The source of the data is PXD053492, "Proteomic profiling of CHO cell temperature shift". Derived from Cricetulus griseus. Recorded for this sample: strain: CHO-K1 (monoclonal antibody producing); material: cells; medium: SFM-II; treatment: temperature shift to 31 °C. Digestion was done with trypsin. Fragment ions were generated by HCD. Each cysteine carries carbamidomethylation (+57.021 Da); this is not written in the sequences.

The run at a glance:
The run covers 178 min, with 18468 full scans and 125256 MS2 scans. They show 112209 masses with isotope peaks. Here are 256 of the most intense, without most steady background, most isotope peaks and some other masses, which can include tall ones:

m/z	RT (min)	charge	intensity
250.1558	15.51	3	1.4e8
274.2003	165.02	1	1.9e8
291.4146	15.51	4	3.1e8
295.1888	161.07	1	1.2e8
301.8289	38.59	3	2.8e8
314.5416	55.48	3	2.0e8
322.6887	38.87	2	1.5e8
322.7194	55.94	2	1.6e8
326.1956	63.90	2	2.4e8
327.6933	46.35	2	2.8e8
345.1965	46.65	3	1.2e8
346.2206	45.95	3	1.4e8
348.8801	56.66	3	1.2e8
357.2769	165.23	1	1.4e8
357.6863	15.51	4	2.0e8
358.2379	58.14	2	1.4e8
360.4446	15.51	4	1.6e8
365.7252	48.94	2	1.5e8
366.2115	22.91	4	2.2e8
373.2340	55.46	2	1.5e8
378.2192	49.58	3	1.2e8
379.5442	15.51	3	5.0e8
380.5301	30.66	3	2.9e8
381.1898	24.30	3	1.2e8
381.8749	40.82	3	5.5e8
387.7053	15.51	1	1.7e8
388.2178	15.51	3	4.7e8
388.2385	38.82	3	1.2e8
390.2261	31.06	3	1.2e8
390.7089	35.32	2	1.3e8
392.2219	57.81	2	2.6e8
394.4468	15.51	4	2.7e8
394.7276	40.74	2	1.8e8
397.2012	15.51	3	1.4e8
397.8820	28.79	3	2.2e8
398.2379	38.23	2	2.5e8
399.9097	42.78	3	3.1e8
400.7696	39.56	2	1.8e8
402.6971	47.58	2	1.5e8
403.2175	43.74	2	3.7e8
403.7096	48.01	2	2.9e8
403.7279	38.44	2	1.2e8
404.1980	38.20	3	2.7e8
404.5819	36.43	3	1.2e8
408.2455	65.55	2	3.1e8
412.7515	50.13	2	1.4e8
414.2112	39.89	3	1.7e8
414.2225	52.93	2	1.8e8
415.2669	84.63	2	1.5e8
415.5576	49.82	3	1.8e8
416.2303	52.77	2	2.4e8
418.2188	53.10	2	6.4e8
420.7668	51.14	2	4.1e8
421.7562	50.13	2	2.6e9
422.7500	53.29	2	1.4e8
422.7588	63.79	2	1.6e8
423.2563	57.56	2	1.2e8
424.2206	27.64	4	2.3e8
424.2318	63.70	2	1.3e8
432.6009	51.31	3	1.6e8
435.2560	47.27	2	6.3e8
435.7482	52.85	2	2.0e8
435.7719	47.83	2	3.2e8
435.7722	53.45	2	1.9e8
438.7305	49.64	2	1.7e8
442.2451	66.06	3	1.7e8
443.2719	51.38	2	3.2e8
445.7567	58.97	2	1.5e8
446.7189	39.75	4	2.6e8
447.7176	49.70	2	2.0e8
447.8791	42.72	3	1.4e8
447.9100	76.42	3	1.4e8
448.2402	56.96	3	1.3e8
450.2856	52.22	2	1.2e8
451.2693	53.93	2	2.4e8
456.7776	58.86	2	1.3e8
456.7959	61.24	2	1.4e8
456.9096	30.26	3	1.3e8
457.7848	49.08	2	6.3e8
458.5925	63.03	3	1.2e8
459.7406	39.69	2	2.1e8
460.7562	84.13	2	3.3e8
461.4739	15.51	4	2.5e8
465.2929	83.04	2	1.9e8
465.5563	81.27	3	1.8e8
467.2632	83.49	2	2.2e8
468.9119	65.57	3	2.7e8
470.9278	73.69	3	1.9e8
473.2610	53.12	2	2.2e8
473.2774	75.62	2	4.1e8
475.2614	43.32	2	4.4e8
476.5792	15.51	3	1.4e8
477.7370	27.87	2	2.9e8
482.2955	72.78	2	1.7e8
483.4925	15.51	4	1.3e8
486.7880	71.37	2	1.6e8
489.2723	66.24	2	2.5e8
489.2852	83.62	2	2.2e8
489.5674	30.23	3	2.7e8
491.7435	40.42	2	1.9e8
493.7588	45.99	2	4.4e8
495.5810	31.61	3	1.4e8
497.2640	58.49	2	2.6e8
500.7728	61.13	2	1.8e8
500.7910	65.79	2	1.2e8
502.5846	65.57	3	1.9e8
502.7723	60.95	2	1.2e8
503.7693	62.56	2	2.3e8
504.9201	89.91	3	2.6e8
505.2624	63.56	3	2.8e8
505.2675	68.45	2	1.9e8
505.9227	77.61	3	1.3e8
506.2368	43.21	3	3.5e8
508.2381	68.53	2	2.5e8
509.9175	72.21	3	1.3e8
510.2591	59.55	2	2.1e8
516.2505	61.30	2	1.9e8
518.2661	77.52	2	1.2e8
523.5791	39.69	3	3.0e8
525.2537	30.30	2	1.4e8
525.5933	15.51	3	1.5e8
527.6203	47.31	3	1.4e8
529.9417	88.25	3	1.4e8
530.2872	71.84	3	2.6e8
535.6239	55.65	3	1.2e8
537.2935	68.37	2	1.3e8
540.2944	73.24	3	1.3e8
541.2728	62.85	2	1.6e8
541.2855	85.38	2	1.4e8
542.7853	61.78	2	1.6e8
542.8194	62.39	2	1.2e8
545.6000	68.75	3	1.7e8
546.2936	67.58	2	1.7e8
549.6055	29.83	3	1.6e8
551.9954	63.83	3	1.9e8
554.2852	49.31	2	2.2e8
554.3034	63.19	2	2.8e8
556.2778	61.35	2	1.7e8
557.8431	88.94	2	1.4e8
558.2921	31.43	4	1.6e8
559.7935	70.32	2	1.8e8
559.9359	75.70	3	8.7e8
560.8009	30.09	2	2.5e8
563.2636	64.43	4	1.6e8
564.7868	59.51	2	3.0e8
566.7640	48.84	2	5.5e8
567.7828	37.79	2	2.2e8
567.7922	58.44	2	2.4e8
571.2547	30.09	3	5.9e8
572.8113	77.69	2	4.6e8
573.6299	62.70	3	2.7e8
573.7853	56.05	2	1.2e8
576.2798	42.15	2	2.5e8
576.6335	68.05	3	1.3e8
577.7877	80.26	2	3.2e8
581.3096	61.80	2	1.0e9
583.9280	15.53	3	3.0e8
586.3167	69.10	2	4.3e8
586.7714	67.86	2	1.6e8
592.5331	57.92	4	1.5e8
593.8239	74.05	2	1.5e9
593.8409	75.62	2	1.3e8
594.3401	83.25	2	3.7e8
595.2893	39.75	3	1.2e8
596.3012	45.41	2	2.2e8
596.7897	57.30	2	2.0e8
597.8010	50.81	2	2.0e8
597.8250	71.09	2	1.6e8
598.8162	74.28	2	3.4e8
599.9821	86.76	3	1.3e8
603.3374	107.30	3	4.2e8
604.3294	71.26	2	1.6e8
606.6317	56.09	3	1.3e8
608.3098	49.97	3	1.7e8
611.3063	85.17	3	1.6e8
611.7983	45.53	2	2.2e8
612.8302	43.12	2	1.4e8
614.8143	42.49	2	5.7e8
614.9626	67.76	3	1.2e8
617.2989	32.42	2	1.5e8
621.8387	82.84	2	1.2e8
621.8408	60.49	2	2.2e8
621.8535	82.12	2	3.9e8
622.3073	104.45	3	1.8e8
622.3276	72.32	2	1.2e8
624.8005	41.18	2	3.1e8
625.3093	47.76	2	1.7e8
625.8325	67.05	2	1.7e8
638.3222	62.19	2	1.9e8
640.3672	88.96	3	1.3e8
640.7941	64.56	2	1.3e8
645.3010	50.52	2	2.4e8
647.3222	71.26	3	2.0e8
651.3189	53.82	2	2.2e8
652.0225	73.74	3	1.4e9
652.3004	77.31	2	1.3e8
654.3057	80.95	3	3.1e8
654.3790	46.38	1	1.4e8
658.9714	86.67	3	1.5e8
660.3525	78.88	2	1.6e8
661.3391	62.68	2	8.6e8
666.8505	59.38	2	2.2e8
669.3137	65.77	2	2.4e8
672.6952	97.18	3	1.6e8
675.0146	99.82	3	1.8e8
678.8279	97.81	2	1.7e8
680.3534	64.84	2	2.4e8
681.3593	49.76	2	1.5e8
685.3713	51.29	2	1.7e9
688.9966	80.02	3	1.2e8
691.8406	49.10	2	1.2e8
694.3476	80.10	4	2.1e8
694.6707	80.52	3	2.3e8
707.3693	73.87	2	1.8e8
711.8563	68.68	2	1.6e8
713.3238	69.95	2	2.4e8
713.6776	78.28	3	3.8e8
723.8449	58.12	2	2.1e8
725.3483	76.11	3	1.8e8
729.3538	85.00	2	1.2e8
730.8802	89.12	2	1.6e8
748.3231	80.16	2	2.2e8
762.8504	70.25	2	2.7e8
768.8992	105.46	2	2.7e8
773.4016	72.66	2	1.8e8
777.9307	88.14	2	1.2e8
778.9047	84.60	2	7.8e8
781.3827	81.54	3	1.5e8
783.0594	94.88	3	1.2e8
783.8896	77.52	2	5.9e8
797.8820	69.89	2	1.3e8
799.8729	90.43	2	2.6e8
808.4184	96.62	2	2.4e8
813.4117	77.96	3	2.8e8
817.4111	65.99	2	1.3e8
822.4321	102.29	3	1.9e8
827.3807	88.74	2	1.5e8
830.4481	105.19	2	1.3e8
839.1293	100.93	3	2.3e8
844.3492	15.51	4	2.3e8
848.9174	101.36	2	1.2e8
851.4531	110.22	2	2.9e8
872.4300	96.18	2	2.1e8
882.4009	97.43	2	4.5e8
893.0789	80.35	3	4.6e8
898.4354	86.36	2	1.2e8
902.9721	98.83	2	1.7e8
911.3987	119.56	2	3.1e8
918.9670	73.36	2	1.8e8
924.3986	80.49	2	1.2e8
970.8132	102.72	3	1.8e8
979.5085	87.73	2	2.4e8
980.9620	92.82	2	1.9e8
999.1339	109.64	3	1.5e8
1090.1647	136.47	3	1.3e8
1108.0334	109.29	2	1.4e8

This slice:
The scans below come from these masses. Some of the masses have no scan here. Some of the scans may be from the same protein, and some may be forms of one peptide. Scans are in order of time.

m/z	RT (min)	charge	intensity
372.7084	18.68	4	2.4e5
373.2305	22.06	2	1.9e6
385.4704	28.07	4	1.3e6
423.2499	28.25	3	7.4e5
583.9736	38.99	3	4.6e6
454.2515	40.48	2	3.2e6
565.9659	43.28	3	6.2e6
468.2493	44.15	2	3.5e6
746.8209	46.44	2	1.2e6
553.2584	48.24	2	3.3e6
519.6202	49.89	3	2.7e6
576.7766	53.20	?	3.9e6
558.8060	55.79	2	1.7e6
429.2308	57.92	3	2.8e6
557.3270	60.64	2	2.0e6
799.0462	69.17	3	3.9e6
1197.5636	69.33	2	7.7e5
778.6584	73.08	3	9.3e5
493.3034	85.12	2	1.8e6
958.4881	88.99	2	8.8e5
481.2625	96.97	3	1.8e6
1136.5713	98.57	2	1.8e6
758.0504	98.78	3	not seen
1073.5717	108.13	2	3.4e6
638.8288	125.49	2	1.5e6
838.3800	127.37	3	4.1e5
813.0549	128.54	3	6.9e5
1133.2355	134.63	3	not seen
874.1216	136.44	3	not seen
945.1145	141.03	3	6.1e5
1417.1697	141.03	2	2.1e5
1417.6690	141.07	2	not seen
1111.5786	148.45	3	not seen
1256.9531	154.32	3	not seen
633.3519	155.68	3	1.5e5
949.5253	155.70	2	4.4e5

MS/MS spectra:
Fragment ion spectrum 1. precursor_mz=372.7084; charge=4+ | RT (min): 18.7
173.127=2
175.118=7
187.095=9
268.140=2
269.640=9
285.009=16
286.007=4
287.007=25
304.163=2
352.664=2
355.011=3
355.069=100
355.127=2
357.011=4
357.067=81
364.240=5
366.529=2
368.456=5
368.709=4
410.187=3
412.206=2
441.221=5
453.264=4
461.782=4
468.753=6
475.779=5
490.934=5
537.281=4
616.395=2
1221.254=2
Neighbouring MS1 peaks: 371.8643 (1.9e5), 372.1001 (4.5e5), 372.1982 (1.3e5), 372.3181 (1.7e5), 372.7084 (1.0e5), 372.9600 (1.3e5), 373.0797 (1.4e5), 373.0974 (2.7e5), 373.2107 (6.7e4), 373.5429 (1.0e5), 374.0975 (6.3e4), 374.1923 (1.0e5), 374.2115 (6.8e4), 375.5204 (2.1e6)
Leading candidate: QRPAVIREPHER
Confidence: highly likely
Runners-up: -
Assignments:
| m/z | ion |
|---|---|
| 175.12 | y1 |
| 268.14 | b2-NH3 |
| 269.64 | y4++ |
| 304.16 | y2 |
| 368.46 | prec-NH3++++ |
| 368.71 | prec-NH3++++ 13C |
| 412.21 | y6++ |
| 441.22 | y3 |
| 468.75 | y7++ |
| 475.78 | b8++ |

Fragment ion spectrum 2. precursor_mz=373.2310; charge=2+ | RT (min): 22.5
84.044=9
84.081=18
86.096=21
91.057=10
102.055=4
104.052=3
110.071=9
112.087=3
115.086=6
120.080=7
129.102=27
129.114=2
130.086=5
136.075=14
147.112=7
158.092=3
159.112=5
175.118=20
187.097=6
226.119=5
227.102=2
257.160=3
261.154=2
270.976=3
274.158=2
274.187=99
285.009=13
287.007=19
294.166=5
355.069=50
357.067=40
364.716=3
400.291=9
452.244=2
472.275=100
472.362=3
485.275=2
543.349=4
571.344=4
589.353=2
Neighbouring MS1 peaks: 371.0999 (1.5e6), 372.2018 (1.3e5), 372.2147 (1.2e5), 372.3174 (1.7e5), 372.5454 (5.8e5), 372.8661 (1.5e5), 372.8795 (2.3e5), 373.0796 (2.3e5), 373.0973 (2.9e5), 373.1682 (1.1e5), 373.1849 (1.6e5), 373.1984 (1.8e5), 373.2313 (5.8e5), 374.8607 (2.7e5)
Leading candidate: unidentified

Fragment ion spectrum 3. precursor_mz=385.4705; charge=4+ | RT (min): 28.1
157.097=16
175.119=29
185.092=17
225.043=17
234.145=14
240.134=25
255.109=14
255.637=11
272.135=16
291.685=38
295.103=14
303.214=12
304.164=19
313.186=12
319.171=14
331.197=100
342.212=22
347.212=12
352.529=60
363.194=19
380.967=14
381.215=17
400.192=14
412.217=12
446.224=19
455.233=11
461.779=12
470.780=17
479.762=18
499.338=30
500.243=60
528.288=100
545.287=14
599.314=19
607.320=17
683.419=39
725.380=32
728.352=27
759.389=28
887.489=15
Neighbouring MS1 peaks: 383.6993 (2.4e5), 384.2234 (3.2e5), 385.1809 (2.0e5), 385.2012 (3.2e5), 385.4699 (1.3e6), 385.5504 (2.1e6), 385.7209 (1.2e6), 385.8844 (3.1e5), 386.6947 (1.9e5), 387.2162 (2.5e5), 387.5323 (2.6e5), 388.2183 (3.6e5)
Leading candidate: DRLDVEKPSPVRK
Confidence: almost certain
Runners-up: -
Assignments:
| m/z | ion |
|---|---|
| 255.11 | b2-NH3 |
| 272.14 | b2 |
| 303.21 | y2 |
| 313.19 | int. KPS |
| 342.21 | y6++ |
| 347.21 | y9+++ |
| 380.97 | prec-H2O++++ |
| 381.22 | prec-NH3++++ |
| 461.78 | y8-H2O++ |
| 470.78 | y8++ |
| 499.34 | y4 |
| 500.24 | b4 |
| 599.31 | b5 |
| 683.42 | y6 |
| 728.35 | b6 |

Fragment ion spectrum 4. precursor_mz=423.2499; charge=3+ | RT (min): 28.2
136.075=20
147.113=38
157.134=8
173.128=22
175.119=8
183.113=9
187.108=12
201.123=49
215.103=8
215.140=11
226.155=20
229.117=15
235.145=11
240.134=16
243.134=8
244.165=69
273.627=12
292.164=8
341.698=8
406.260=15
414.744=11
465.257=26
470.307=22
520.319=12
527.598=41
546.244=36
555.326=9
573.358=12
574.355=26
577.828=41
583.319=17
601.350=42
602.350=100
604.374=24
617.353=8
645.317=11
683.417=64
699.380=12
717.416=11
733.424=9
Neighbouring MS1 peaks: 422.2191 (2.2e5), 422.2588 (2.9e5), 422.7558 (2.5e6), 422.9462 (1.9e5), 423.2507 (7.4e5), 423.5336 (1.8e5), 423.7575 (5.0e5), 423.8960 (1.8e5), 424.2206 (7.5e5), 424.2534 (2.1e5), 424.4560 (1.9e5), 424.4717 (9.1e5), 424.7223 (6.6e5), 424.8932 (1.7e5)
Leading candidate: LDVEKPSPVRK
Confidence: almost certain
Runners-up: -
Assignments:
| m/z | ion |
|---|---|
| 147.11 | y1 |
| 201.12 | a2 |
| 229.12 | b2 |
| 406.26 | y7++ |
| 520.32 | y9++ |
| 577.83 | y10++ |
| 683.42 | y6 |

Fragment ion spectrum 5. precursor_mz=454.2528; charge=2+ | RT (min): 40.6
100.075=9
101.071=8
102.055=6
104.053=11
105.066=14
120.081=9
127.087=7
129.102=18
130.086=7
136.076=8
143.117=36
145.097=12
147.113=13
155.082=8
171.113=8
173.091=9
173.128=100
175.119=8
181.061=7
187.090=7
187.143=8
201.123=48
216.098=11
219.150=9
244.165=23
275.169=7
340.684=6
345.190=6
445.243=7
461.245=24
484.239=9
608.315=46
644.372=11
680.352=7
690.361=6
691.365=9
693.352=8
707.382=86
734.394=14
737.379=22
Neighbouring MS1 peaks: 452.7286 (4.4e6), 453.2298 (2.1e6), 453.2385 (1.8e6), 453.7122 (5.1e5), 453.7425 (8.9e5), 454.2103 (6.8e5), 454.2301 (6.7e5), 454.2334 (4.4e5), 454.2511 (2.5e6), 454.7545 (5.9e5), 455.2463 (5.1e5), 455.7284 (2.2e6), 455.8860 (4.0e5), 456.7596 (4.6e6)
Leading candidate: TVVFTQGR
Confidence: almost certain
Runners-up: -
Assignments:
| m/z | ion |
|---|---|
| 101.07 | Q immonium |
| 120.08 | F immonium |
| 173.13 | a2 |
| 175.12 | y1 |
| 201.12 | b2 |
| 345.19 | y6-H2O++ |
| 445.24 | prec-H2O++ |
| 461.25 | y4 |
| 608.32 | y5 |
| 690.36 | y6-NH3 |
| 707.38 | y6 |

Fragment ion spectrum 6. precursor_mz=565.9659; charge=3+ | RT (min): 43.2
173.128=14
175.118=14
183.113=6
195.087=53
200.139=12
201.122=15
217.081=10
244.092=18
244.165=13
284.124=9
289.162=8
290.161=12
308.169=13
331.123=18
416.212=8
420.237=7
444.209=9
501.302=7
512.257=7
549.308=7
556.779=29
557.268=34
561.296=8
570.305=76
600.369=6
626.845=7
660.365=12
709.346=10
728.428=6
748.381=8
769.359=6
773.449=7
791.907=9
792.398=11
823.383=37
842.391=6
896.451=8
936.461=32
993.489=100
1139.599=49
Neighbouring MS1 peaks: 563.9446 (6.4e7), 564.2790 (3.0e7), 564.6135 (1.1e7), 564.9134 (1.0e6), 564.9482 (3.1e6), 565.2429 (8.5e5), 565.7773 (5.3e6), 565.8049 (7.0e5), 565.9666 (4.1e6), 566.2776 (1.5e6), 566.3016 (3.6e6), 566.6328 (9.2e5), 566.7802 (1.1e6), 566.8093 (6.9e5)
Leading candidate: LSENIPADQQVEKPK
Confidence: almost certain
Runners-up: -
Assignments:
| m/z | ion |
|---|---|
| 173.13 | a2 |
| 183.11 | b2-H2O |
| 201.12 | b2 |
| 244.17 | y2 |
| 284.12 | int. PAD |
| 331.12 | int. SEN |
| 416.21 | a4 |
| 420.24 | y7-NH3++ |
| 444.21 | b4 |
| 501.30 | y4 |
| 561.30 | y10-H2O++ |
| 570.31 | y10++ |
| 600.37 | y5 |
| 626.85 | y11++ |
| 728.43 | y6 |
| 748.38 | y13++ |
| 791.91 | y14++ |
| 823.38 | b8-NH3 |
| 1139.60 | y10 |
Likely co-fragmented peptide: HGINCFINR, 2+, precursor 565.78. Ions: y1 175.12, b2 195.09, y2 289.16, b3 308.17, y5 709.35, b7 842.39, y8 993.49

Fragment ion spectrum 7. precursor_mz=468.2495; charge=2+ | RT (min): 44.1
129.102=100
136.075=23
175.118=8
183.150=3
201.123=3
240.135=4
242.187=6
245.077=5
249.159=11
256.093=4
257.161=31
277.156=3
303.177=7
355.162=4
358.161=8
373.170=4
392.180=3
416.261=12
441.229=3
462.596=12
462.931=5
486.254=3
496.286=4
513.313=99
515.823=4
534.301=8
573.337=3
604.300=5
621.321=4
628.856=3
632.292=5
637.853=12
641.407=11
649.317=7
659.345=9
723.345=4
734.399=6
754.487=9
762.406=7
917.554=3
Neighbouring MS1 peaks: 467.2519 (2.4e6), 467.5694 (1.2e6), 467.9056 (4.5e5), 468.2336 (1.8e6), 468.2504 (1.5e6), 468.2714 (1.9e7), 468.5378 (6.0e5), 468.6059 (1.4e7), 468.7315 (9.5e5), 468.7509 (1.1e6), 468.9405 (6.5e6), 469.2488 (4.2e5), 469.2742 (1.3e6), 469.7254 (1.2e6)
Leading candidate: YLQDLQR
Confidence: highly likely
Runners-up: -
Assignments:
| m/z | ion |
|---|---|
| 136.08 | Y immonium |
| 175.12 | y1 |
| 249.16 | a2 |
| 277.16 | b2 |
| 303.18 | y2 |
| 416.26 | y3 |
| 659.35 | y5 |
Likely co-fragmented peptide: KEDLYLKPIQR, 3+, precursor 468.27. Ions: b3 373.17, b4 486.25, y4 513.31, y5 641.41, b5 649.32, y6 754.49, b6 762.41, y7 917.55

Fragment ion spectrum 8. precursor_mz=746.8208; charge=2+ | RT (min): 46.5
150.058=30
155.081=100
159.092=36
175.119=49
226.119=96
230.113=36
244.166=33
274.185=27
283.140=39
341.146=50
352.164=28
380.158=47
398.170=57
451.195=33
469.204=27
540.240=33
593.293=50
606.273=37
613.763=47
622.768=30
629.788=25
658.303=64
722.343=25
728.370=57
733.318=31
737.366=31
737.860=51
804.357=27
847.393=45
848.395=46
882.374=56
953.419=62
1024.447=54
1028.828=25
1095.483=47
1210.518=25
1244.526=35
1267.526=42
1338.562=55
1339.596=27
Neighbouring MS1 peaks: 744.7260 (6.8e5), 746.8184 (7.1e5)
Leading candidate: GPAGDAAACEKESVM
Confidence: almost certain
Runners-up: -
Assignments:
| m/z | ion |
|---|---|
| 150.06 | y1 |
| 155.08 | b2 |
| 226.12 | b3 |
| 283.14 | b4 |
| 341.15 | int. PAGD |
| 380.16 | b5-H2O |
| 398.17 | b5 |
| 451.20 | b6-H2O |
| 469.20 | b6 |
| 540.24 | b7 |
| 593.29 | y5 |
| 613.76 | b13-H2O++ |
| 622.77 | b13++ |
| 722.34 | y6 |
| 882.37 | y7 |
| 953.42 | y8 |
| 1024.45 | y9 |
| 1095.48 | y10 |
| 1210.52 | y11 |
| 1244.53 | b13 |
| 1267.53 | y12 |
| 1338.56 | y13 |

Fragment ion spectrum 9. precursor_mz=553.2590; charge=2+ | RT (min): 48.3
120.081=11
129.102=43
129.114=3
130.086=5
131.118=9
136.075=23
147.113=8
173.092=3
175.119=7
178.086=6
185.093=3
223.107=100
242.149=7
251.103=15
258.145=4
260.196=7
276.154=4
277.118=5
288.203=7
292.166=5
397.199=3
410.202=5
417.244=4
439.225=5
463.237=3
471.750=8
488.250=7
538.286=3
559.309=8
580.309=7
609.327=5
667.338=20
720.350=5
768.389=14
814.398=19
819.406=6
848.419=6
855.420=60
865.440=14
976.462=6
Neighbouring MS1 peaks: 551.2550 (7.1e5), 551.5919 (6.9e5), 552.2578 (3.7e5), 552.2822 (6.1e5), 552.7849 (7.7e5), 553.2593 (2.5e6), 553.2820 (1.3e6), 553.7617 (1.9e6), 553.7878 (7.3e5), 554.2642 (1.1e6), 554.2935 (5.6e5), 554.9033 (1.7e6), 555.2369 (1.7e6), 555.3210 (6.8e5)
Leading candidate: SYSTSYELR
Confidence: almost certain
Runners-up: -
Assignments:
| m/z | ion |
|---|---|
| 129.11 | R immonium |
| 136.08 | Y immonium |
| 175.12 | y1 |
| 223.11 | a2 |
| 251.10 | b2 |
| 288.20 | y2 |
| 417.24 | y3 |
| 580.31 | y4 |
| 667.34 | y5 |
| 768.39 | y6 |
| 855.42 | y7 |

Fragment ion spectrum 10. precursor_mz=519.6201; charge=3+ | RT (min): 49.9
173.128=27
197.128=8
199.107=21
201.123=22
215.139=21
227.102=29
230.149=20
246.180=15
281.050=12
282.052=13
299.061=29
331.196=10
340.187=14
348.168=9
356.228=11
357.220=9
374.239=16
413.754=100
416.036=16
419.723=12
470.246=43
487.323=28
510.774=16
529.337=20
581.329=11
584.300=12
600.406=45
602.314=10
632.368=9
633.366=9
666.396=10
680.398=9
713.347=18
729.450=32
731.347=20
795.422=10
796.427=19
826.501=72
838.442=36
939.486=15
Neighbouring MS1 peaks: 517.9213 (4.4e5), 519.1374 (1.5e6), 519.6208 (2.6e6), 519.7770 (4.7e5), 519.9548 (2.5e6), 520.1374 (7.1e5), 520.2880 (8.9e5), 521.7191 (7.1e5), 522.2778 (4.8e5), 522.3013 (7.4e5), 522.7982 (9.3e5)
Leading candidate: TKTPSSEPELIQVK
Confidence: almost certain
Runners-up: -
Assignments:
| m/z | ion |
|---|---|
| 199.11 | int. TP |
| 227.10 | int. EP |
| 230.15 | b2 |
| 246.18 | y2 |
| 331.20 | b3 |
| 340.19 | int. PEL |
| 356.23 | y3-H2O |
| 374.24 | y3 |
| 413.75 | y7++ |
| 487.32 | y4 |
| 581.33 | int. PELIQ |
| 584.30 | b6-H2O |
| 600.41 | y5 |
| 602.31 | b6 |
| 680.40 | int. PELIQV |
| 713.35 | b7-H2O |
| 729.45 | y6 |
| 826.50 | y7 |

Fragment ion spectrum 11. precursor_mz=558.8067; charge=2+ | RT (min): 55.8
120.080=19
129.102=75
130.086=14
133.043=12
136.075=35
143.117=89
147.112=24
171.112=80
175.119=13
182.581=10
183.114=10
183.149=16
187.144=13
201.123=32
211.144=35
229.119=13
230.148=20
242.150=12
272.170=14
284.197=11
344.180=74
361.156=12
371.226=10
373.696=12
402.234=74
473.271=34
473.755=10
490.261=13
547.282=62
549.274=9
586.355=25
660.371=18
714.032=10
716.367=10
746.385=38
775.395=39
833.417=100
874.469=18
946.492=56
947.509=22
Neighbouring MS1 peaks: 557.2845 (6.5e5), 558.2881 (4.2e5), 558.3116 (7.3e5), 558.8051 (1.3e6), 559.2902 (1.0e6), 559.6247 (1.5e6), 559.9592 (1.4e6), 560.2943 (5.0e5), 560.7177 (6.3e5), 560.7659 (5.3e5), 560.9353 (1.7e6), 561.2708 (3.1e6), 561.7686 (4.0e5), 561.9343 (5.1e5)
Leading candidate: AVLSCIAPSAK
Confidence: almost certain
Runners-up: -
Assignments:
| m/z | ion |
|---|---|
| 129.10 | y1-H2O |
| 130.09 | y1-NH3 |
| 133.04 | C(cam) immonium |
| 143.12 | a2 |
| 147.11 | y1 |
| 171.11 | b2 |
| 201.12 | y2-NH3 |
| 284.20 | b3 |
| 361.16 | int. LSC |
| 371.23 | b4 |
| 373.70 | y7++ |
| 402.23 | y4 |
| 473.27 | y5 |
| 473.76 | y9++ |
| 586.36 | y6 |
| 746.39 | y7 |
| 833.42 | y8 |
| 946.49 | y9 |

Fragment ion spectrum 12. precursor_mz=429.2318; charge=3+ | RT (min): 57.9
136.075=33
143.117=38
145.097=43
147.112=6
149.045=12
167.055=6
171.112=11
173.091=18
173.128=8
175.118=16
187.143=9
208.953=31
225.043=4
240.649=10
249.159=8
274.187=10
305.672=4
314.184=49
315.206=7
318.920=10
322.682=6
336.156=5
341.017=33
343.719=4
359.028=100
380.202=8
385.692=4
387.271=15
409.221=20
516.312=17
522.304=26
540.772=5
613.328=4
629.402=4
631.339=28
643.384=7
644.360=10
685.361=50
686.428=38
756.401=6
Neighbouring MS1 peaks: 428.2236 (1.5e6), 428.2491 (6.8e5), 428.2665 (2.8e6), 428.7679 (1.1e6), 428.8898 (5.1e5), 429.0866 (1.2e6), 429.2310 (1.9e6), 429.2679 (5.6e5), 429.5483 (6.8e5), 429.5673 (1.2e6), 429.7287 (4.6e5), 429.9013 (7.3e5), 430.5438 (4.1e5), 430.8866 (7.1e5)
Leading candidate: HKELFDELVR
Confidence: highly likely
Runners-up: -
Assignments:
| m/z | ion |
|---|---|
| 175.12 | y1 |
| 274.19 | y2 |
| 385.69 | b6++ |
| 387.27 | y3 |
| 516.31 | y4 |
| 613.33 | y5-H2O |
| 631.34 | y5 |

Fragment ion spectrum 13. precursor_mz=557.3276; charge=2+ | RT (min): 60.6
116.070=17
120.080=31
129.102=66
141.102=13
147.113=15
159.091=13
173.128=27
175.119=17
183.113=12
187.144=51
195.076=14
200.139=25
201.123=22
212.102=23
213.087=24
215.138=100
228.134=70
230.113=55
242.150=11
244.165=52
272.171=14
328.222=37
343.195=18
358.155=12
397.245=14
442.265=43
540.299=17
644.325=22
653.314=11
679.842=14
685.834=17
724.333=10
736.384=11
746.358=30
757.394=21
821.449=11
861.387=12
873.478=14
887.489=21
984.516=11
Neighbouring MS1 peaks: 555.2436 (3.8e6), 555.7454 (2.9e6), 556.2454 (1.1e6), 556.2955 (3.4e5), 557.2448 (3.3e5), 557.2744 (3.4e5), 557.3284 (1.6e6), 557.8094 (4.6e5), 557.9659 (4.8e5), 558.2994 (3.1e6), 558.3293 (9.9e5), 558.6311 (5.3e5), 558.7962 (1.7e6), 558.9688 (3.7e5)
Leading candidate: none found

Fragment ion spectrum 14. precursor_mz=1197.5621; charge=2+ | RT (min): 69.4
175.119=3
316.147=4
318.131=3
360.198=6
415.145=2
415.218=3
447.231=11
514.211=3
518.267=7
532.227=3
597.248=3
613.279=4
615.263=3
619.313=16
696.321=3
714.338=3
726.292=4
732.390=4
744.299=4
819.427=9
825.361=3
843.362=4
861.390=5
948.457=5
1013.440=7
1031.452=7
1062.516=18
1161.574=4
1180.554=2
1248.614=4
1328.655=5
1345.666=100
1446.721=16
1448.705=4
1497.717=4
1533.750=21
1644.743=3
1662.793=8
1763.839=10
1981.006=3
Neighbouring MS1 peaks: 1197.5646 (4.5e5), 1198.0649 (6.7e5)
Leading candidate: VSIDSETESTPSVNESITASGQR
Confidence: almost certain
Runners-up: -
Assignments:
| m/z | ion |
|---|---|
| 175.12 | y1 |
| 318.13 | int. SET |
| 360.20 | y3 |
| 415.22 | b4 |
| 447.23 | y4 |
| 518.27 | y5 |
| 613.28 | b6-H2O |
| 619.31 | y6 |
| 819.43 | y8 |
| 861.39 | b8 |
| 1031.45 | b10-H2O |
| 1062.52 | y10 |
| 1161.57 | y11 |
| 1248.61 | y12 |
| 1328.66 | y13-NH3 |
| 1345.67 | y13 |
| 1446.72 | y14 |
| 1533.75 | y15 |
| 1662.79 | y16 |
| 1763.84 | y17 |

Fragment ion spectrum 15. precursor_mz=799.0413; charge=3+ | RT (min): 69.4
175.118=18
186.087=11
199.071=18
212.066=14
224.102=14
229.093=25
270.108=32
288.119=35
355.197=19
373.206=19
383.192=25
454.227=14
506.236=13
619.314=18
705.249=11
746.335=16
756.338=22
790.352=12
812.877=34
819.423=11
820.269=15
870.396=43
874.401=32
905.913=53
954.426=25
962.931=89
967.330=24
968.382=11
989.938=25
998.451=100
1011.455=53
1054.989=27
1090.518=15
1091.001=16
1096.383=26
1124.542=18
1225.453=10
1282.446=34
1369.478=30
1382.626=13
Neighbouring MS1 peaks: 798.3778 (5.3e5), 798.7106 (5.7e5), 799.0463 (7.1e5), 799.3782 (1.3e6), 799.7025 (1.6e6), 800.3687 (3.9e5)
Leading candidate: VSIDSETESTPSVNESITASGQR isolated at M+1
Confidence: less likely
Runners-up: VSIDSETESTPSVN[Deamidated]ESITASGQR [less likely]; QRAAGTPHLALEFCSYPSSM[Oxidation]R [less likely]
Assignments for the leading candidate:
| m/z | ion |
|---|---|
| 175.12 | y1 |
| 619.31 | y6 |
| 819.42 | y8 |

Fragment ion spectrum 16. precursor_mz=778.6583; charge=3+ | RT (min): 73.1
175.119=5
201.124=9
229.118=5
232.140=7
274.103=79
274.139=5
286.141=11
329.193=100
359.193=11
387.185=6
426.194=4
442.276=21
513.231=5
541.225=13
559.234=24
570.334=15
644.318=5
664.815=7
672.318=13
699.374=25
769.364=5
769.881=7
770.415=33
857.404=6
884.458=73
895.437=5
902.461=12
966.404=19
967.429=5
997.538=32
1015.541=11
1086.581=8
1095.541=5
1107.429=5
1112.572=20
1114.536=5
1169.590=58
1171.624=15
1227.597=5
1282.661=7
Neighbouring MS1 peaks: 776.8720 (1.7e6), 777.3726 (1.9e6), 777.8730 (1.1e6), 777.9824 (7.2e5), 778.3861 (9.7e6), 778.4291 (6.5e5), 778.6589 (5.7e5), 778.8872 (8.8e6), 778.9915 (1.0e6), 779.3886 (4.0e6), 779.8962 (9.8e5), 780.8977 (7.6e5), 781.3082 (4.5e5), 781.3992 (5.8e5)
Leading candidate: unassigned
Some peaks fit a peptide that may have been co-isolated: TGDLGDINAEQLPGR, 2+, precursor 778.38. Ions: y1 175.12, y2 232.14, b3 274.10, y3 329.19, b4 387.19, y4 442.28, b6 559.23, y5 570.33, b7 672.32, y6 699.37, y7 770.42, b9 857.40, y8 884.46, y9 997.54, y10 1112.57, y11 1169.59

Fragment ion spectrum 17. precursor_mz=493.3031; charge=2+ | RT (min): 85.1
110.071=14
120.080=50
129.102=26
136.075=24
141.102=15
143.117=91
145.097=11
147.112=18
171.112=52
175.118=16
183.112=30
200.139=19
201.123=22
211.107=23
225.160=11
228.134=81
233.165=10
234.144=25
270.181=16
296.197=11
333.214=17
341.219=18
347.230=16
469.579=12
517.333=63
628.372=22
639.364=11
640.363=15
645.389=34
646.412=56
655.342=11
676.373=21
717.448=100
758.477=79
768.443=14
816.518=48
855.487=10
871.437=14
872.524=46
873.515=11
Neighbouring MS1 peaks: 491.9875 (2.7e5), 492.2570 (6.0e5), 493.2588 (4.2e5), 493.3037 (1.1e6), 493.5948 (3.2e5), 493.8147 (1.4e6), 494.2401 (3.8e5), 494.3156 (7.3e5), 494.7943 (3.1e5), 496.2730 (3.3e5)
Leading candidate: LNLQGLLSK
Confidence: almost certain
Runners-up: -
Assignments:
| m/z | ion |
|---|---|
| 129.10 | y1-H2O |
| 147.11 | y1 |
| 200.14 | a2 |
| 211.11 | b2-NH3 |
| 228.13 | b2 |
| 234.14 | y2 |
| 341.22 | b3 |
| 347.23 | y3 |
| 517.33 | y5 |
| 645.39 | y6 |
| 758.48 | y7 |
| 855.49 | y8-NH3 |
| 872.52 | y8 |
Likely co-fragmented peptide: GLVASLISVK, 2+, precursor 493.81. Ions: b2 171.11, b3 270.18, y3 333.21, y6 646.41, y7 717.45, y8 816.52

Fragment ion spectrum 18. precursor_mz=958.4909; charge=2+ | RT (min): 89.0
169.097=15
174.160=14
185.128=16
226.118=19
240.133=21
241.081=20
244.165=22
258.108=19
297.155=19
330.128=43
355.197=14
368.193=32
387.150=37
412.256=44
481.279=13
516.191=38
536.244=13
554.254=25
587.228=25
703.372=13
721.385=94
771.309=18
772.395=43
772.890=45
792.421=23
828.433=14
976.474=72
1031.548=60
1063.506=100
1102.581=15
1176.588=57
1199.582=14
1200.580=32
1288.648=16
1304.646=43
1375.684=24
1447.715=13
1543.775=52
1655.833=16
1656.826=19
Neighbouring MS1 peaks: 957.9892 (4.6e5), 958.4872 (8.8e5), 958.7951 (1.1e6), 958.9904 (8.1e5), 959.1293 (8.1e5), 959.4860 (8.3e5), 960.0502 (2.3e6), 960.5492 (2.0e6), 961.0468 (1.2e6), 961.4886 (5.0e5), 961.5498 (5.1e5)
Leading candidate: IATSPAAQLSPTELTEMR
Confidence: highly likely
Runners-up: -
Assignments:
| m/z | ion |
|---|---|
| 185.13 | b2 |
| 240.13 | int. PAA |
| 355.20 | b4-H2O |
| 368.19 | int. PAAQ |
| 481.28 | int. PAAQL |
| 536.24 | y4 |
| 772.40 | y14++ |
| 772.89 | y14++ 13C |
| 976.47 | y8 |
| 1063.51 | y9 |
| 1176.59 | y10 |
| 1304.65 | y11 |
| 1375.68 | y12 |
| 1543.78 | y14 |

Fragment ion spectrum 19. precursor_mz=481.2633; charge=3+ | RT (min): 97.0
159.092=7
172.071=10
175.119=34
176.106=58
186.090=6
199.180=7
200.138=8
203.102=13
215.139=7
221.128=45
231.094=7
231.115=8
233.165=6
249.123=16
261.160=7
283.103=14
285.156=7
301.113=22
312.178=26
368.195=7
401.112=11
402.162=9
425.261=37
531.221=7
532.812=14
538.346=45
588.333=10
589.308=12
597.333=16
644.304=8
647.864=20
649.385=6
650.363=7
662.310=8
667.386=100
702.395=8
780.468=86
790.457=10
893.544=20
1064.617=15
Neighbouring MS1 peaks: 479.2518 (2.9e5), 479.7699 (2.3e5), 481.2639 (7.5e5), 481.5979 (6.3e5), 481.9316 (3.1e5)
Leading candidate: FTEGNILELLHR
Confidence: almost certain
Runners-up: -
Assignments:
| m/z | ion |
|---|---|
| 172.07 | int. GN |
| 175.12 | y1 |
| 221.13 | a2 |
| 231.12 | b2-H2O |
| 249.12 | b2 |
| 261.16 | y4-NH3++ |
| 283.10 | int. EGN-H2O |
| 285.16 | int. GNI |
| 301.11 | int. EGN |
| 312.18 | y2 |
| 402.16 | int. TEGN |
| 425.26 | y3 |
| 531.22 | b5-H2O |
| 532.81 | y9++ |
| 538.35 | y4 |
| 588.33 | y10-H2O++ |
| 597.33 | y10++ |
| 644.30 | b6-H2O |
| 647.86 | y11++ |
| 650.36 | y5-NH3 |
| 662.31 | b6 |
| 667.39 | y5 |
| 780.47 | y6 |
| 893.54 | y7 |
| 1064.62 | y9 |

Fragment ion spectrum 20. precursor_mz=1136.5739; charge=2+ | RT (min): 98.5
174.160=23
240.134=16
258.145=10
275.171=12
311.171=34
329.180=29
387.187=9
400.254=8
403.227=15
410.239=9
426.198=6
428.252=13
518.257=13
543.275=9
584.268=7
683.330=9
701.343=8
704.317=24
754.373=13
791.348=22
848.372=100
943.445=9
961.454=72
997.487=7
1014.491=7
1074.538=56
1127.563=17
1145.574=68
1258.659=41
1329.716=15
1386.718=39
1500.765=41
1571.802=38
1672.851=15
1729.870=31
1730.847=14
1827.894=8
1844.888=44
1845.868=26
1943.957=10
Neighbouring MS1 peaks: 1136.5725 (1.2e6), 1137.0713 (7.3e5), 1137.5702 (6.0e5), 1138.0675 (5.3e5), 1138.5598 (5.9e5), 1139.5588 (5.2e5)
Leading candidate: GVTAVDGTANGALALLGSGEDQGAK
Confidence: almost certain
Runners-up: -
Assignments:
| m/z | ion |
|---|---|
| 240.13 | b3-H2O |
| 258.15 | b3 |
| 275.17 | y3 |
| 311.17 | b4-H2O |
| 329.18 | b4 |
| 387.19 | int. TAVD |
| 400.25 | a5 |
| 403.23 | y4 |
| 410.24 | b5-H2O |
| 428.25 | b5 |
| 518.26 | y5 |
| 543.28 | b6 |
| 683.33 | b8-H2O |
| 701.34 | b8 |
| 704.32 | y7 |
| 754.37 | b9-H2O |
| 791.35 | y8 |
| 848.37 | y9 |
| 943.45 | b11 |
| 961.45 | y10 |
| 1014.49 | b12 |
| 1074.54 | y11 |
| 1127.56 | b13 |
| 1145.57 | y12 |
| 1258.66 | y13 |
| 1329.72 | y14 |
| 1386.72 | y15 |
| 1500.77 | y16 |
| 1571.80 | y17 |
| 1672.85 | y18 |
| 1729.87 | y19 |
| 1844.89 | y20 |
| 1943.96 | y21 |

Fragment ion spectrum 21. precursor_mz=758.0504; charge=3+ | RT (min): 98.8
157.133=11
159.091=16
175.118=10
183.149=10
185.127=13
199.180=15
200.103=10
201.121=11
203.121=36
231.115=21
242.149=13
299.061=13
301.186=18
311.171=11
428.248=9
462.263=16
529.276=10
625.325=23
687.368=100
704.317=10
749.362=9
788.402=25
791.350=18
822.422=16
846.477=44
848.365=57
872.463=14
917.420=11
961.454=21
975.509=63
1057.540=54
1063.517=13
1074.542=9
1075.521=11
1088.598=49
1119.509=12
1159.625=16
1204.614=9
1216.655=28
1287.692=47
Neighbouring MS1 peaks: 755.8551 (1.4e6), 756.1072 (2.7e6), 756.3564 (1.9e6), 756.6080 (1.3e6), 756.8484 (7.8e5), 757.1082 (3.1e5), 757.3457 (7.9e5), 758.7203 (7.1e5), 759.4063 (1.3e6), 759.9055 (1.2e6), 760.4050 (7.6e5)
Same neutral mass as scan 20, at another charge and at about the same time. The peaks in common include scan 20's b5, y7, y8, y9, y10 and y11.
Leading candidate: GVTAVDGTANGALALLGSGEDQGAK
Confidence: highly likely
Runners-up: -
Assignments:
| m/z | ion |
|---|---|
| 201.12 | y2-NH3 |
| 311.17 | b4-H2O |
| 428.25 | b5 |
| 704.32 | y7 |
| 791.35 | y8 |
| 848.37 | y9 |
| 961.45 | y10 |
| 1074.54 | y11 |

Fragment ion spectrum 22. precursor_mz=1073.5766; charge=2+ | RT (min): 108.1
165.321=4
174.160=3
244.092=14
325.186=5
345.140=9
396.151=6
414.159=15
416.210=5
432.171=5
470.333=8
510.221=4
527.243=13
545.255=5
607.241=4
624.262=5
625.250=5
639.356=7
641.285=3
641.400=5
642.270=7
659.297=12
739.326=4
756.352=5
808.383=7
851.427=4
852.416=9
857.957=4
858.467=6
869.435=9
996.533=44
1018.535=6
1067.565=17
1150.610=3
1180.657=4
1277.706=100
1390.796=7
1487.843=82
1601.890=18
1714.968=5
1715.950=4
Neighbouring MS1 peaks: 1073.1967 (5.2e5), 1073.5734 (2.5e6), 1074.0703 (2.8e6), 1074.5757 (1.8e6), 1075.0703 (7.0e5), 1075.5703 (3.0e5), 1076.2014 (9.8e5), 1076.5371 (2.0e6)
Leading candidate: NETSLNPLPLAPEEGNPLLK
Confidence: highly likely
Runners-up: -
Assignments:
| m/z | ion |
|---|---|
| 244.09 | b2 |
| 325.19 | int. LNP |
| 345.14 | b3 |
| 414.16 | b4-H2O |
| 416.21 | int. TSLN |
| 432.17 | b4 |
| 470.33 | y4 |
| 527.24 | b5-H2O |
| 545.26 | b5 |
| 624.26 | int. PEEGNP |
| 639.36 | y12++ |
| 641.29 | b6-H2O |
| 641.40 | y6 |
| 642.27 | b6-NH3 |
| 659.30 | b6 |
| 739.33 | b7-NH3 |
| 756.35 | b7 |
| 851.43 | b8-H2O |
| 852.42 | b8-NH3 |
| 869.44 | b8 |
| 996.53 | y9 |
| 1067.57 | y10 |
| 1150.61 | b11 |
| 1180.66 | y11 |
| 1277.71 | y12 |
| 1390.80 | y13 |
| 1487.84 | y14 |
| 1601.89 | y15 |
| 1714.97 | y16 |

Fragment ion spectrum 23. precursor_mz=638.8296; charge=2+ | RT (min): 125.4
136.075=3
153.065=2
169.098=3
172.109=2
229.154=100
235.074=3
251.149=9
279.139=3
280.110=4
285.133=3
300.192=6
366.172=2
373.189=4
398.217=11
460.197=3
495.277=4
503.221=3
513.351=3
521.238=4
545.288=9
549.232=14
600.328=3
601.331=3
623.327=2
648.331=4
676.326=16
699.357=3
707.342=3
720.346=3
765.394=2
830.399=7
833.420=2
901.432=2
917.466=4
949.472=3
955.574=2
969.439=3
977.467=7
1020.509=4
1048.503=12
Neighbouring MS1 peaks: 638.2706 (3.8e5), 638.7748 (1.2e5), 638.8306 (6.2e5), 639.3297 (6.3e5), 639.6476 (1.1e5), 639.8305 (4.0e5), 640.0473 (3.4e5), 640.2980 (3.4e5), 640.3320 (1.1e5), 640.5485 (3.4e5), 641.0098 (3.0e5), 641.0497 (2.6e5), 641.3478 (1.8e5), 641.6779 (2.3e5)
Leading candidate: none found

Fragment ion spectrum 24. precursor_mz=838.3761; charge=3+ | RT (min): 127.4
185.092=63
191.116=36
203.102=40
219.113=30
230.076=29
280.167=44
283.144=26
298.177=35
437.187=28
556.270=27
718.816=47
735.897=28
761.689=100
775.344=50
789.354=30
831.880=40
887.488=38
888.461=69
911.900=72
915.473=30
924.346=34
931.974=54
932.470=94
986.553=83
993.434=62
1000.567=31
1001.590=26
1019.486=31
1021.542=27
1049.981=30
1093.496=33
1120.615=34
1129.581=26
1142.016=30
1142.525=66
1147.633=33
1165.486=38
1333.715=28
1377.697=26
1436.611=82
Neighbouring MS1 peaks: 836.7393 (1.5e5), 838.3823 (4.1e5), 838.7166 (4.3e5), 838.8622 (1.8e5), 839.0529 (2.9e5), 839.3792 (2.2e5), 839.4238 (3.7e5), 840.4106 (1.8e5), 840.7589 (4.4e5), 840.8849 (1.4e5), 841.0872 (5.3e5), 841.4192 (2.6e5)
Leading candidate: ETPSLYCLLGDVLQDHSCYDK
Confidence: almost certain
Runners-up: -
Assignments:
| m/z | ion |
|---|---|
| 203.10 | a2 |
| 718.82 | y12++ |
| 775.34 | y13++ |
| 831.88 | y14++ |
| 911.90 | y15++ |
| 924.35 | y7 |
| 993.43 | y16++ |
| 1049.98 | y17++ |
| 1093.50 | y18++ |
| 1142.02 | y19++ |
| 1142.53 | y19++ 13C |
| 1165.49 | y9 |
| 1436.61 | y12 |

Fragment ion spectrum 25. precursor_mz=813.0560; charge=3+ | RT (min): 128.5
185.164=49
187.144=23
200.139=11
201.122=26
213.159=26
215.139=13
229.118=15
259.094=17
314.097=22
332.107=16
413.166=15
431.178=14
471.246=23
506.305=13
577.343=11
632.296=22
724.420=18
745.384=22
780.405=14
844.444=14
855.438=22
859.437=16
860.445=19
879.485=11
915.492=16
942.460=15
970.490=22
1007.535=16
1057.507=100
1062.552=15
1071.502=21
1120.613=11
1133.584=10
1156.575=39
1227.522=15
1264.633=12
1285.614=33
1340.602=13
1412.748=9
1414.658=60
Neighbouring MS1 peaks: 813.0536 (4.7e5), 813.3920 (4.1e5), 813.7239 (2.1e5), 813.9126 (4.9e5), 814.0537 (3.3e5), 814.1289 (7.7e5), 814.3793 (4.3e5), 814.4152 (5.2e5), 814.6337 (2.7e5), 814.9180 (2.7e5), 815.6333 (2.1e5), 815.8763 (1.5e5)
Leading candidate: DDTVVATENEVMAFAVLDQNQK
Confidence: highly likely
Runners-up: -
Assignments:
| m/z | ion |
|---|---|
| 314.10 | b3-H2O |
| 332.11 | b3 |
| 413.17 | b4-H2O |
| 431.18 | b4 |
| 632.30 | y5 |
| 745.38 | y6 |
| 844.44 | y7 |
| 915.49 | y8 |
| 1062.55 | y9 |
| 1133.58 | y10 |
| 1264.63 | y11 |
Likely co-fragmented peptide: VIEEVSDMFAFIAR, 2+, precursor 813.91. Ions: b2 213.16, y4 506.31, y5 577.34, y9 1057.51, y10 1156.58, y11 1285.61, y12 1414.66

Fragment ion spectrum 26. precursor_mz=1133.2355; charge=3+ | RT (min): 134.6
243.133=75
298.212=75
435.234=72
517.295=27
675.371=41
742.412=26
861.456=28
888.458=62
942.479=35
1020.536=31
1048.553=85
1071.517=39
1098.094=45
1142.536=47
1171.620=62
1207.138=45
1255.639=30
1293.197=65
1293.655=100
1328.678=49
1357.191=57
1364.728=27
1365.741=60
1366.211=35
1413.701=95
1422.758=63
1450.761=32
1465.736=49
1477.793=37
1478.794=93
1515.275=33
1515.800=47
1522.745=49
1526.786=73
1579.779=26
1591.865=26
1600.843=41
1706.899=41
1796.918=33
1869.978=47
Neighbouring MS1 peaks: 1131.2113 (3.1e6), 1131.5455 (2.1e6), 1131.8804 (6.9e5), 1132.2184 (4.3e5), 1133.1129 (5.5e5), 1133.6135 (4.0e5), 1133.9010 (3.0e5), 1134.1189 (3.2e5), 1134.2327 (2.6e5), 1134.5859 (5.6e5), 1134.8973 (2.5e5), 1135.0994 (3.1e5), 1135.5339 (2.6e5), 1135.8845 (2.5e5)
Leading candidate: EIIDTNGAGDAFVGGFLSQLVYNKPLTECIR
Confidence: about even
Runners-up: -
Assignments:
| m/z | ion |
|---|---|
| 243.13 | b2 |
| 888.46 | y7 |
| 1255.64 | b24++ |
| 1293.66 | y10 |
| 1413.70 | y26++ |

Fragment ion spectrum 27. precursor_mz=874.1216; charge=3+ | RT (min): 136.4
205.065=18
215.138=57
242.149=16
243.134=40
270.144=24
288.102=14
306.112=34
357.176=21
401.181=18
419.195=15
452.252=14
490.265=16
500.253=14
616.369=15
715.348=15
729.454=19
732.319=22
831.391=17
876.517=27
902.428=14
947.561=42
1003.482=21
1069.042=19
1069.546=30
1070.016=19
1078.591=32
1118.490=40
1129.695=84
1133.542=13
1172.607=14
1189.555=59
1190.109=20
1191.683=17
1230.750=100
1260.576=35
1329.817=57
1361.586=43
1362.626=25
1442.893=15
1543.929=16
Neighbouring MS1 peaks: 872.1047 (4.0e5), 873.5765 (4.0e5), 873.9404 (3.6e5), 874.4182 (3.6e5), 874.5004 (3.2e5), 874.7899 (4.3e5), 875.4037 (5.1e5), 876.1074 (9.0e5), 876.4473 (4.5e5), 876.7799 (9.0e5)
Leading candidate: EILQDQETSKEQLMAFLENLLK
Confidence: highly likely
Runners-up: -
Assignments:
| m/z | ion |
|---|---|
| 215.14 | a2 |
| 243.13 | b2 |
| 357.18 | int. LQD |
| 616.37 | y5 |
| 715.35 | b12++ |
| 729.45 | y6 |
| 876.52 | y7 |
| 947.56 | y8 |
| 1069.04 | y18++ |
| 1069.55 | y18++ 13C |
| 1078.59 | y9 |
| 1191.68 | y10 |

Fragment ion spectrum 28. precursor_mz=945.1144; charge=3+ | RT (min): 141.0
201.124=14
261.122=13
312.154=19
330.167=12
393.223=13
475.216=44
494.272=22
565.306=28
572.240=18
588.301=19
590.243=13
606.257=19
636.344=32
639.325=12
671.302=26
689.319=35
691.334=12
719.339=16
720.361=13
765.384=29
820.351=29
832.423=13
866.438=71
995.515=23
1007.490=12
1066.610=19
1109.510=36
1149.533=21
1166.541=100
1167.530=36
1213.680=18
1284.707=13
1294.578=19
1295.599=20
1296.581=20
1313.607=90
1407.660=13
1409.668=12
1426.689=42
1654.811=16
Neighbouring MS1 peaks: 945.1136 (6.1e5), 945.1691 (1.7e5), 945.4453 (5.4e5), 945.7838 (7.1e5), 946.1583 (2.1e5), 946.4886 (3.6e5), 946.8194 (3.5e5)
Leading candidate: ESLMEVMPYVDILFGNETEAATFAR
Confidence: almost certain
Runners-up: -
Assignments:
| m/z | ion |
|---|---|
| 201.12 | int. SL |
| 261.12 | int. PY |
| 312.15 | b3-H2O |
| 330.17 | b3 |
| 393.22 | y3 |
| 475.22 | int. PYVD |
| 494.27 | y4 |
| 565.31 | y5 |
| 572.24 | b5-H2O |
| 588.30 | int. PYVDI |
| 590.24 | b5 |
| 636.34 | y6 |
| 671.30 | b6-H2O |
| 689.32 | b6 |
| 765.38 | y7 |
| 820.35 | b7 |
| 866.44 | y8 |
| 1007.49 | y18++ |
| 1109.51 | y10 |
| 1149.53 | y11-NH3 |
| 1166.54 | y11 |
| 1294.58 | b11 |
| 1295.60 | y12-H2O |
| 1296.58 | y12-NH3 |
| 1313.61 | y12 |
| 1407.66 | b12 |
| 1409.67 | y13-NH3 |
| 1426.69 | y13 |
| 1654.81 | y15 |

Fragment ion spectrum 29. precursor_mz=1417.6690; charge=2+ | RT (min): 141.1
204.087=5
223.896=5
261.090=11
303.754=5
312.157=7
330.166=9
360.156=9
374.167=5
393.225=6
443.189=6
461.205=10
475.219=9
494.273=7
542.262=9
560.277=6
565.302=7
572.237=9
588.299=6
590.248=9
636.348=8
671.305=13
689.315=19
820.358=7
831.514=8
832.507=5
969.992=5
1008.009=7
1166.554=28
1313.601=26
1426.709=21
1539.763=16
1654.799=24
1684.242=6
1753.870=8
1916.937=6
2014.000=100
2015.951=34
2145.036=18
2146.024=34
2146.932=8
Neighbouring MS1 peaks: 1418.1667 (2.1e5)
Leading candidate: ESLMEVMPYVDILFGNETEAATFAR isolated at M+1
Confidence: almost certain
Runners-up: -
Assignments:
| m/z | ion |
|---|---|
| 261.09 | int. ME |
| 312.16 | b3-H2O |
| 330.17 | b3 |
| 360.16 | int. MEV |
| 393.23 | y3 |
| 443.19 | b4-H2O |
| 461.21 | b4 |
| 475.22 | int. PYVD |
| 494.27 | y4 |
| 565.30 | y5 |
| 572.24 | b5-H2O |
| 588.30 | int. PYVDI |
| 590.25 | b5 |
| 636.35 | y6 |
| 671.31 | b6-H2O |
| 689.32 | b6 |
| 820.36 | b7 |
| 1166.55 | y11 |
| 1313.60 | y12 |
| 1426.71 | y13 |
| 1539.76 | y14 |
| 1654.80 | y15 |
| 1753.87 | y16 |
| 1916.94 | y17 |
| 2014.00 | y18 |
| 2145.04 | y19 |
| 2146.02 | y19 13C |

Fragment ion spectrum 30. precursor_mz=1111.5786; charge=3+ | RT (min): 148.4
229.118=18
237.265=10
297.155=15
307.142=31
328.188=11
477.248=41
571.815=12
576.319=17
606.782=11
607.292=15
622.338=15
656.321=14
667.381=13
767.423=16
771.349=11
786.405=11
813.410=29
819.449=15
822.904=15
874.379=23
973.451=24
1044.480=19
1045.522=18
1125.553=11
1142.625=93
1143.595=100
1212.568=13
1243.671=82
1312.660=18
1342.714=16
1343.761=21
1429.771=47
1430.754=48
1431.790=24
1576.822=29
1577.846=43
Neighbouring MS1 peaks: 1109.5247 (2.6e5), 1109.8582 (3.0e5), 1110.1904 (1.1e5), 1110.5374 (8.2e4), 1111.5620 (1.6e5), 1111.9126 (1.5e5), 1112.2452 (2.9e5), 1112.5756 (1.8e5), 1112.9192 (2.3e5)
Leading candidate: LDVENSSEVAVSVLNSLFSVTPLNELVGICK
Confidence: highly likely
Runners-up: -
Assignments:
| m/z | ion |
|---|---|
| 229.12 | b2 |
| 307.14 | y2 |
| 328.19 | b3 |
| 477.25 | y4 |
| 571.82 | y10++ |
| 576.32 | y5 |
| 622.34 | y11++ |
| 874.38 | b8 |
| 973.45 | b9 |
| 1044.48 | b10 |
| 1125.55 | b11-H2O |
| 1142.63 | y10 |
| 1212.57 | b12-H2O |
| 1243.67 | y11 |
| 1429.77 | y13 |
| 1576.82 | y14 |

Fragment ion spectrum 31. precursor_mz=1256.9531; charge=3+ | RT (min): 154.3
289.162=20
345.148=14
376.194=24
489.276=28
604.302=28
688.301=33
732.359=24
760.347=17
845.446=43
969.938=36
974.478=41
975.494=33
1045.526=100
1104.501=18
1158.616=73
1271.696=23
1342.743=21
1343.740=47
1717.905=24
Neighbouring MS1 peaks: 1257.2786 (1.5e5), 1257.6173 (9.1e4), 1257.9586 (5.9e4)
Leading candidate: QNFTDVATGEVFGDLTNEITAMAALLAELQDLSNR isolated at M+1
Confidence: highly likely
Runners-up: -
Assignments:
| m/z | ion |
|---|---|
| 289.16 | y2 |
| 376.19 | y3 |
| 489.28 | y4 |
| 604.30 | y5 |
| 688.30 | b6-NH3 |
| 732.36 | y6 |
| 845.45 | y7 |
| 974.48 | y8 |
| 1045.53 | y9 |
| 1158.62 | y10 |
| 1271.70 | y11 |
| 1342.74 | y12 |
| 1343.74 | y12 13C |

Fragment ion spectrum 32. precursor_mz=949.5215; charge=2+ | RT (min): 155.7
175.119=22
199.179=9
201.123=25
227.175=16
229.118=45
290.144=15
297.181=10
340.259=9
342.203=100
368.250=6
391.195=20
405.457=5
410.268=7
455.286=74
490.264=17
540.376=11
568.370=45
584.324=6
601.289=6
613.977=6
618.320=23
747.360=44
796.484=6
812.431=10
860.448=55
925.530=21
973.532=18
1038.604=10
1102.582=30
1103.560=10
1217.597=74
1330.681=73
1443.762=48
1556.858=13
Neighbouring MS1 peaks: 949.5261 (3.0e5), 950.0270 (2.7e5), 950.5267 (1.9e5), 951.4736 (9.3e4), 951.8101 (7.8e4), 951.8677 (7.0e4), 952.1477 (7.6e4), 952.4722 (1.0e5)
Leading candidate: DLLLLLDEILEQVTDR
Confidence: almost certain
Runners-up: -
Assignments:
| m/z | ion |
|---|---|
| 175.12 | y1 |
| 199.18 | int. LL-CO |
| 201.12 | a2 |
| 227.18 | int. LL |
| 229.12 | b2 |
| 290.14 | y2 |
| 340.26 | int. LLL |
| 342.20 | b3 |
| 391.20 | y3 |
| 455.29 | b4 |
| 490.26 | y4 |
| 540.38 | a5 |
| 568.37 | b5 |
| 601.29 | y5-NH3 |
| 618.32 | y5 |
| 747.36 | y6 |
| 796.48 | b7 |
| 860.45 | y7 |
| 925.53 | b8 |
| 973.53 | y8 |
| 1038.60 | b9 |
| 1102.58 | y9 |
| 1217.60 | y10 |
| 1330.68 | y11 |
| 1443.76 | y12 |
| 1556.86 | y13 |

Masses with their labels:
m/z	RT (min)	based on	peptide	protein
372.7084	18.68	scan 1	QRPAVIREPHER	Bms1
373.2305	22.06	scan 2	no label	-
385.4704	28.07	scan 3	DRLDVEKPSPVRK	Bms1
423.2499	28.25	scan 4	LDVEKPSPVRK	Bms1
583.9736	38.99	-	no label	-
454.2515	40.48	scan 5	TVVFTQGR	ADK
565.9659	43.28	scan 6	LSENIPADQQVEKPK	Rnmt
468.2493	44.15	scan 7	YLQDLQR	Bms1
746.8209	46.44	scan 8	GPAGDAAACEKESVM	Slc1a5
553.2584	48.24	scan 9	SYSTSYELR	Slc1a5
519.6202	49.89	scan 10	TKTPSSEPELIQVK	Slc1a5
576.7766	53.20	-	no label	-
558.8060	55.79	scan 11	AVLSCIAPSAK	Ncapg
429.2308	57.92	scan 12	HKELFDELVR	ADK
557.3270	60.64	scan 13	no label	-
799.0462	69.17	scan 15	VSIDSETESTPSVNESITASGQR isolated at M+1 (only a guess)	Rnmt, if the peptide is right
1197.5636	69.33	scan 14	VSIDSETESTPSVNESITASGQR	Rnmt
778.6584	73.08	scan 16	no label	-
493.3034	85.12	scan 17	LNLQGLLSK	Ttc27
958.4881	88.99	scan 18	IATSPAAQLSPTELTEMR	Mrpl39
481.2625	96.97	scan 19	FTEGNILELLHR	Ncapg
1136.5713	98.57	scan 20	GVTAVDGTANGALALLGSGEDQGAK	Slc1a5
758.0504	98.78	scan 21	GVTAVDGTANGALALLGSGEDQGAK	Slc1a5
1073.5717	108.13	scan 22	NETSLNPLPLAPEEGNPLLK	Slc1a5
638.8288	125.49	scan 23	no label	-
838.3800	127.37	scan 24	ETPSLYCLLGDVLQDHSCYDK	Ttc27
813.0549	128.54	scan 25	DDTVVATENEVMAFAVLDQNQK	ADK
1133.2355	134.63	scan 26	EIIDTNGAGDAFVGGFLSQLVYNKPLTECIR (uncertain)	ADK, if the peptide is right
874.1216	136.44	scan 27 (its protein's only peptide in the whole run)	EILQDQETSKEQLMAFLENLLK	Polg2 (rests on one peptide)
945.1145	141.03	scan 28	ESLMEVMPYVDILFGNETEAATFAR	ADK
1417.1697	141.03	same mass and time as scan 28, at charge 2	ESLMEVMPYVDILFGNETEAATFAR	ADK
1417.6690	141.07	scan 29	ESLMEVMPYVDILFGNETEAATFAR isolated at M+1	ADK
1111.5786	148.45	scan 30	LDVENSSEVAVSVLNSLFSVTPLNELVGICK	Ncapg
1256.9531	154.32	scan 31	QNFTDVATGEVFGDLTNEITAMAALLAELQDLSNR isolated at M+1	Ttc27
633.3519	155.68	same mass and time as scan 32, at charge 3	DLLLLLDEILEQVTDR	Ncapg
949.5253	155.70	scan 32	DLLLLLDEILEQVTDR	Ncapg

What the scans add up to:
- Scans 1, 3, 4 and 7: 4 peptides of BMS1, ribosome biogenesis factor (Bms1, G3HKS8). These scans cover residues 25-31, 555-567 and 1190-1201 of its 1276 residues.
- Scans 5, 12, 25, 28 and 29: 4 peptides of Adenosine kinase (ADK, P55262). These scans cover residues 61-70, 224-248 and 277-306 of its 361 residues. Scan 26 may belong here too.
- Scans 6 and 14: 2 peptides of mRNA cap guanine-N(7) methyltransferase (Rnmt, A0A8C2QPL7). These scans cover residues 20-57 of its 458 residues. Scan 15 may belong here too.
- Scans 8, 9, 10, 20, 21 and 22: 5 peptides of Amino acid transporter (Slc1a5, A0A3L7H4J3). These scans cover residues 12-36, 204-212, 501-534 and 538-552 of its 552 residues.
- Scans 11, 19, 30 and 32: 4 peptides of Condensin complex subunit 3 isoform X1 (Ncapg, A0A9J7EZH4). These scans cover residues 197-207, 275-317 and 863-878 of its 1003 residues.
- Scans 17, 24 and 31: 3 peptides of Tetratricopeptide repeat protein 27 (Ttc27, A0A9J7GCC2). These scans cover residues 501-521, 797-805 and 808-842 of its 847 residues.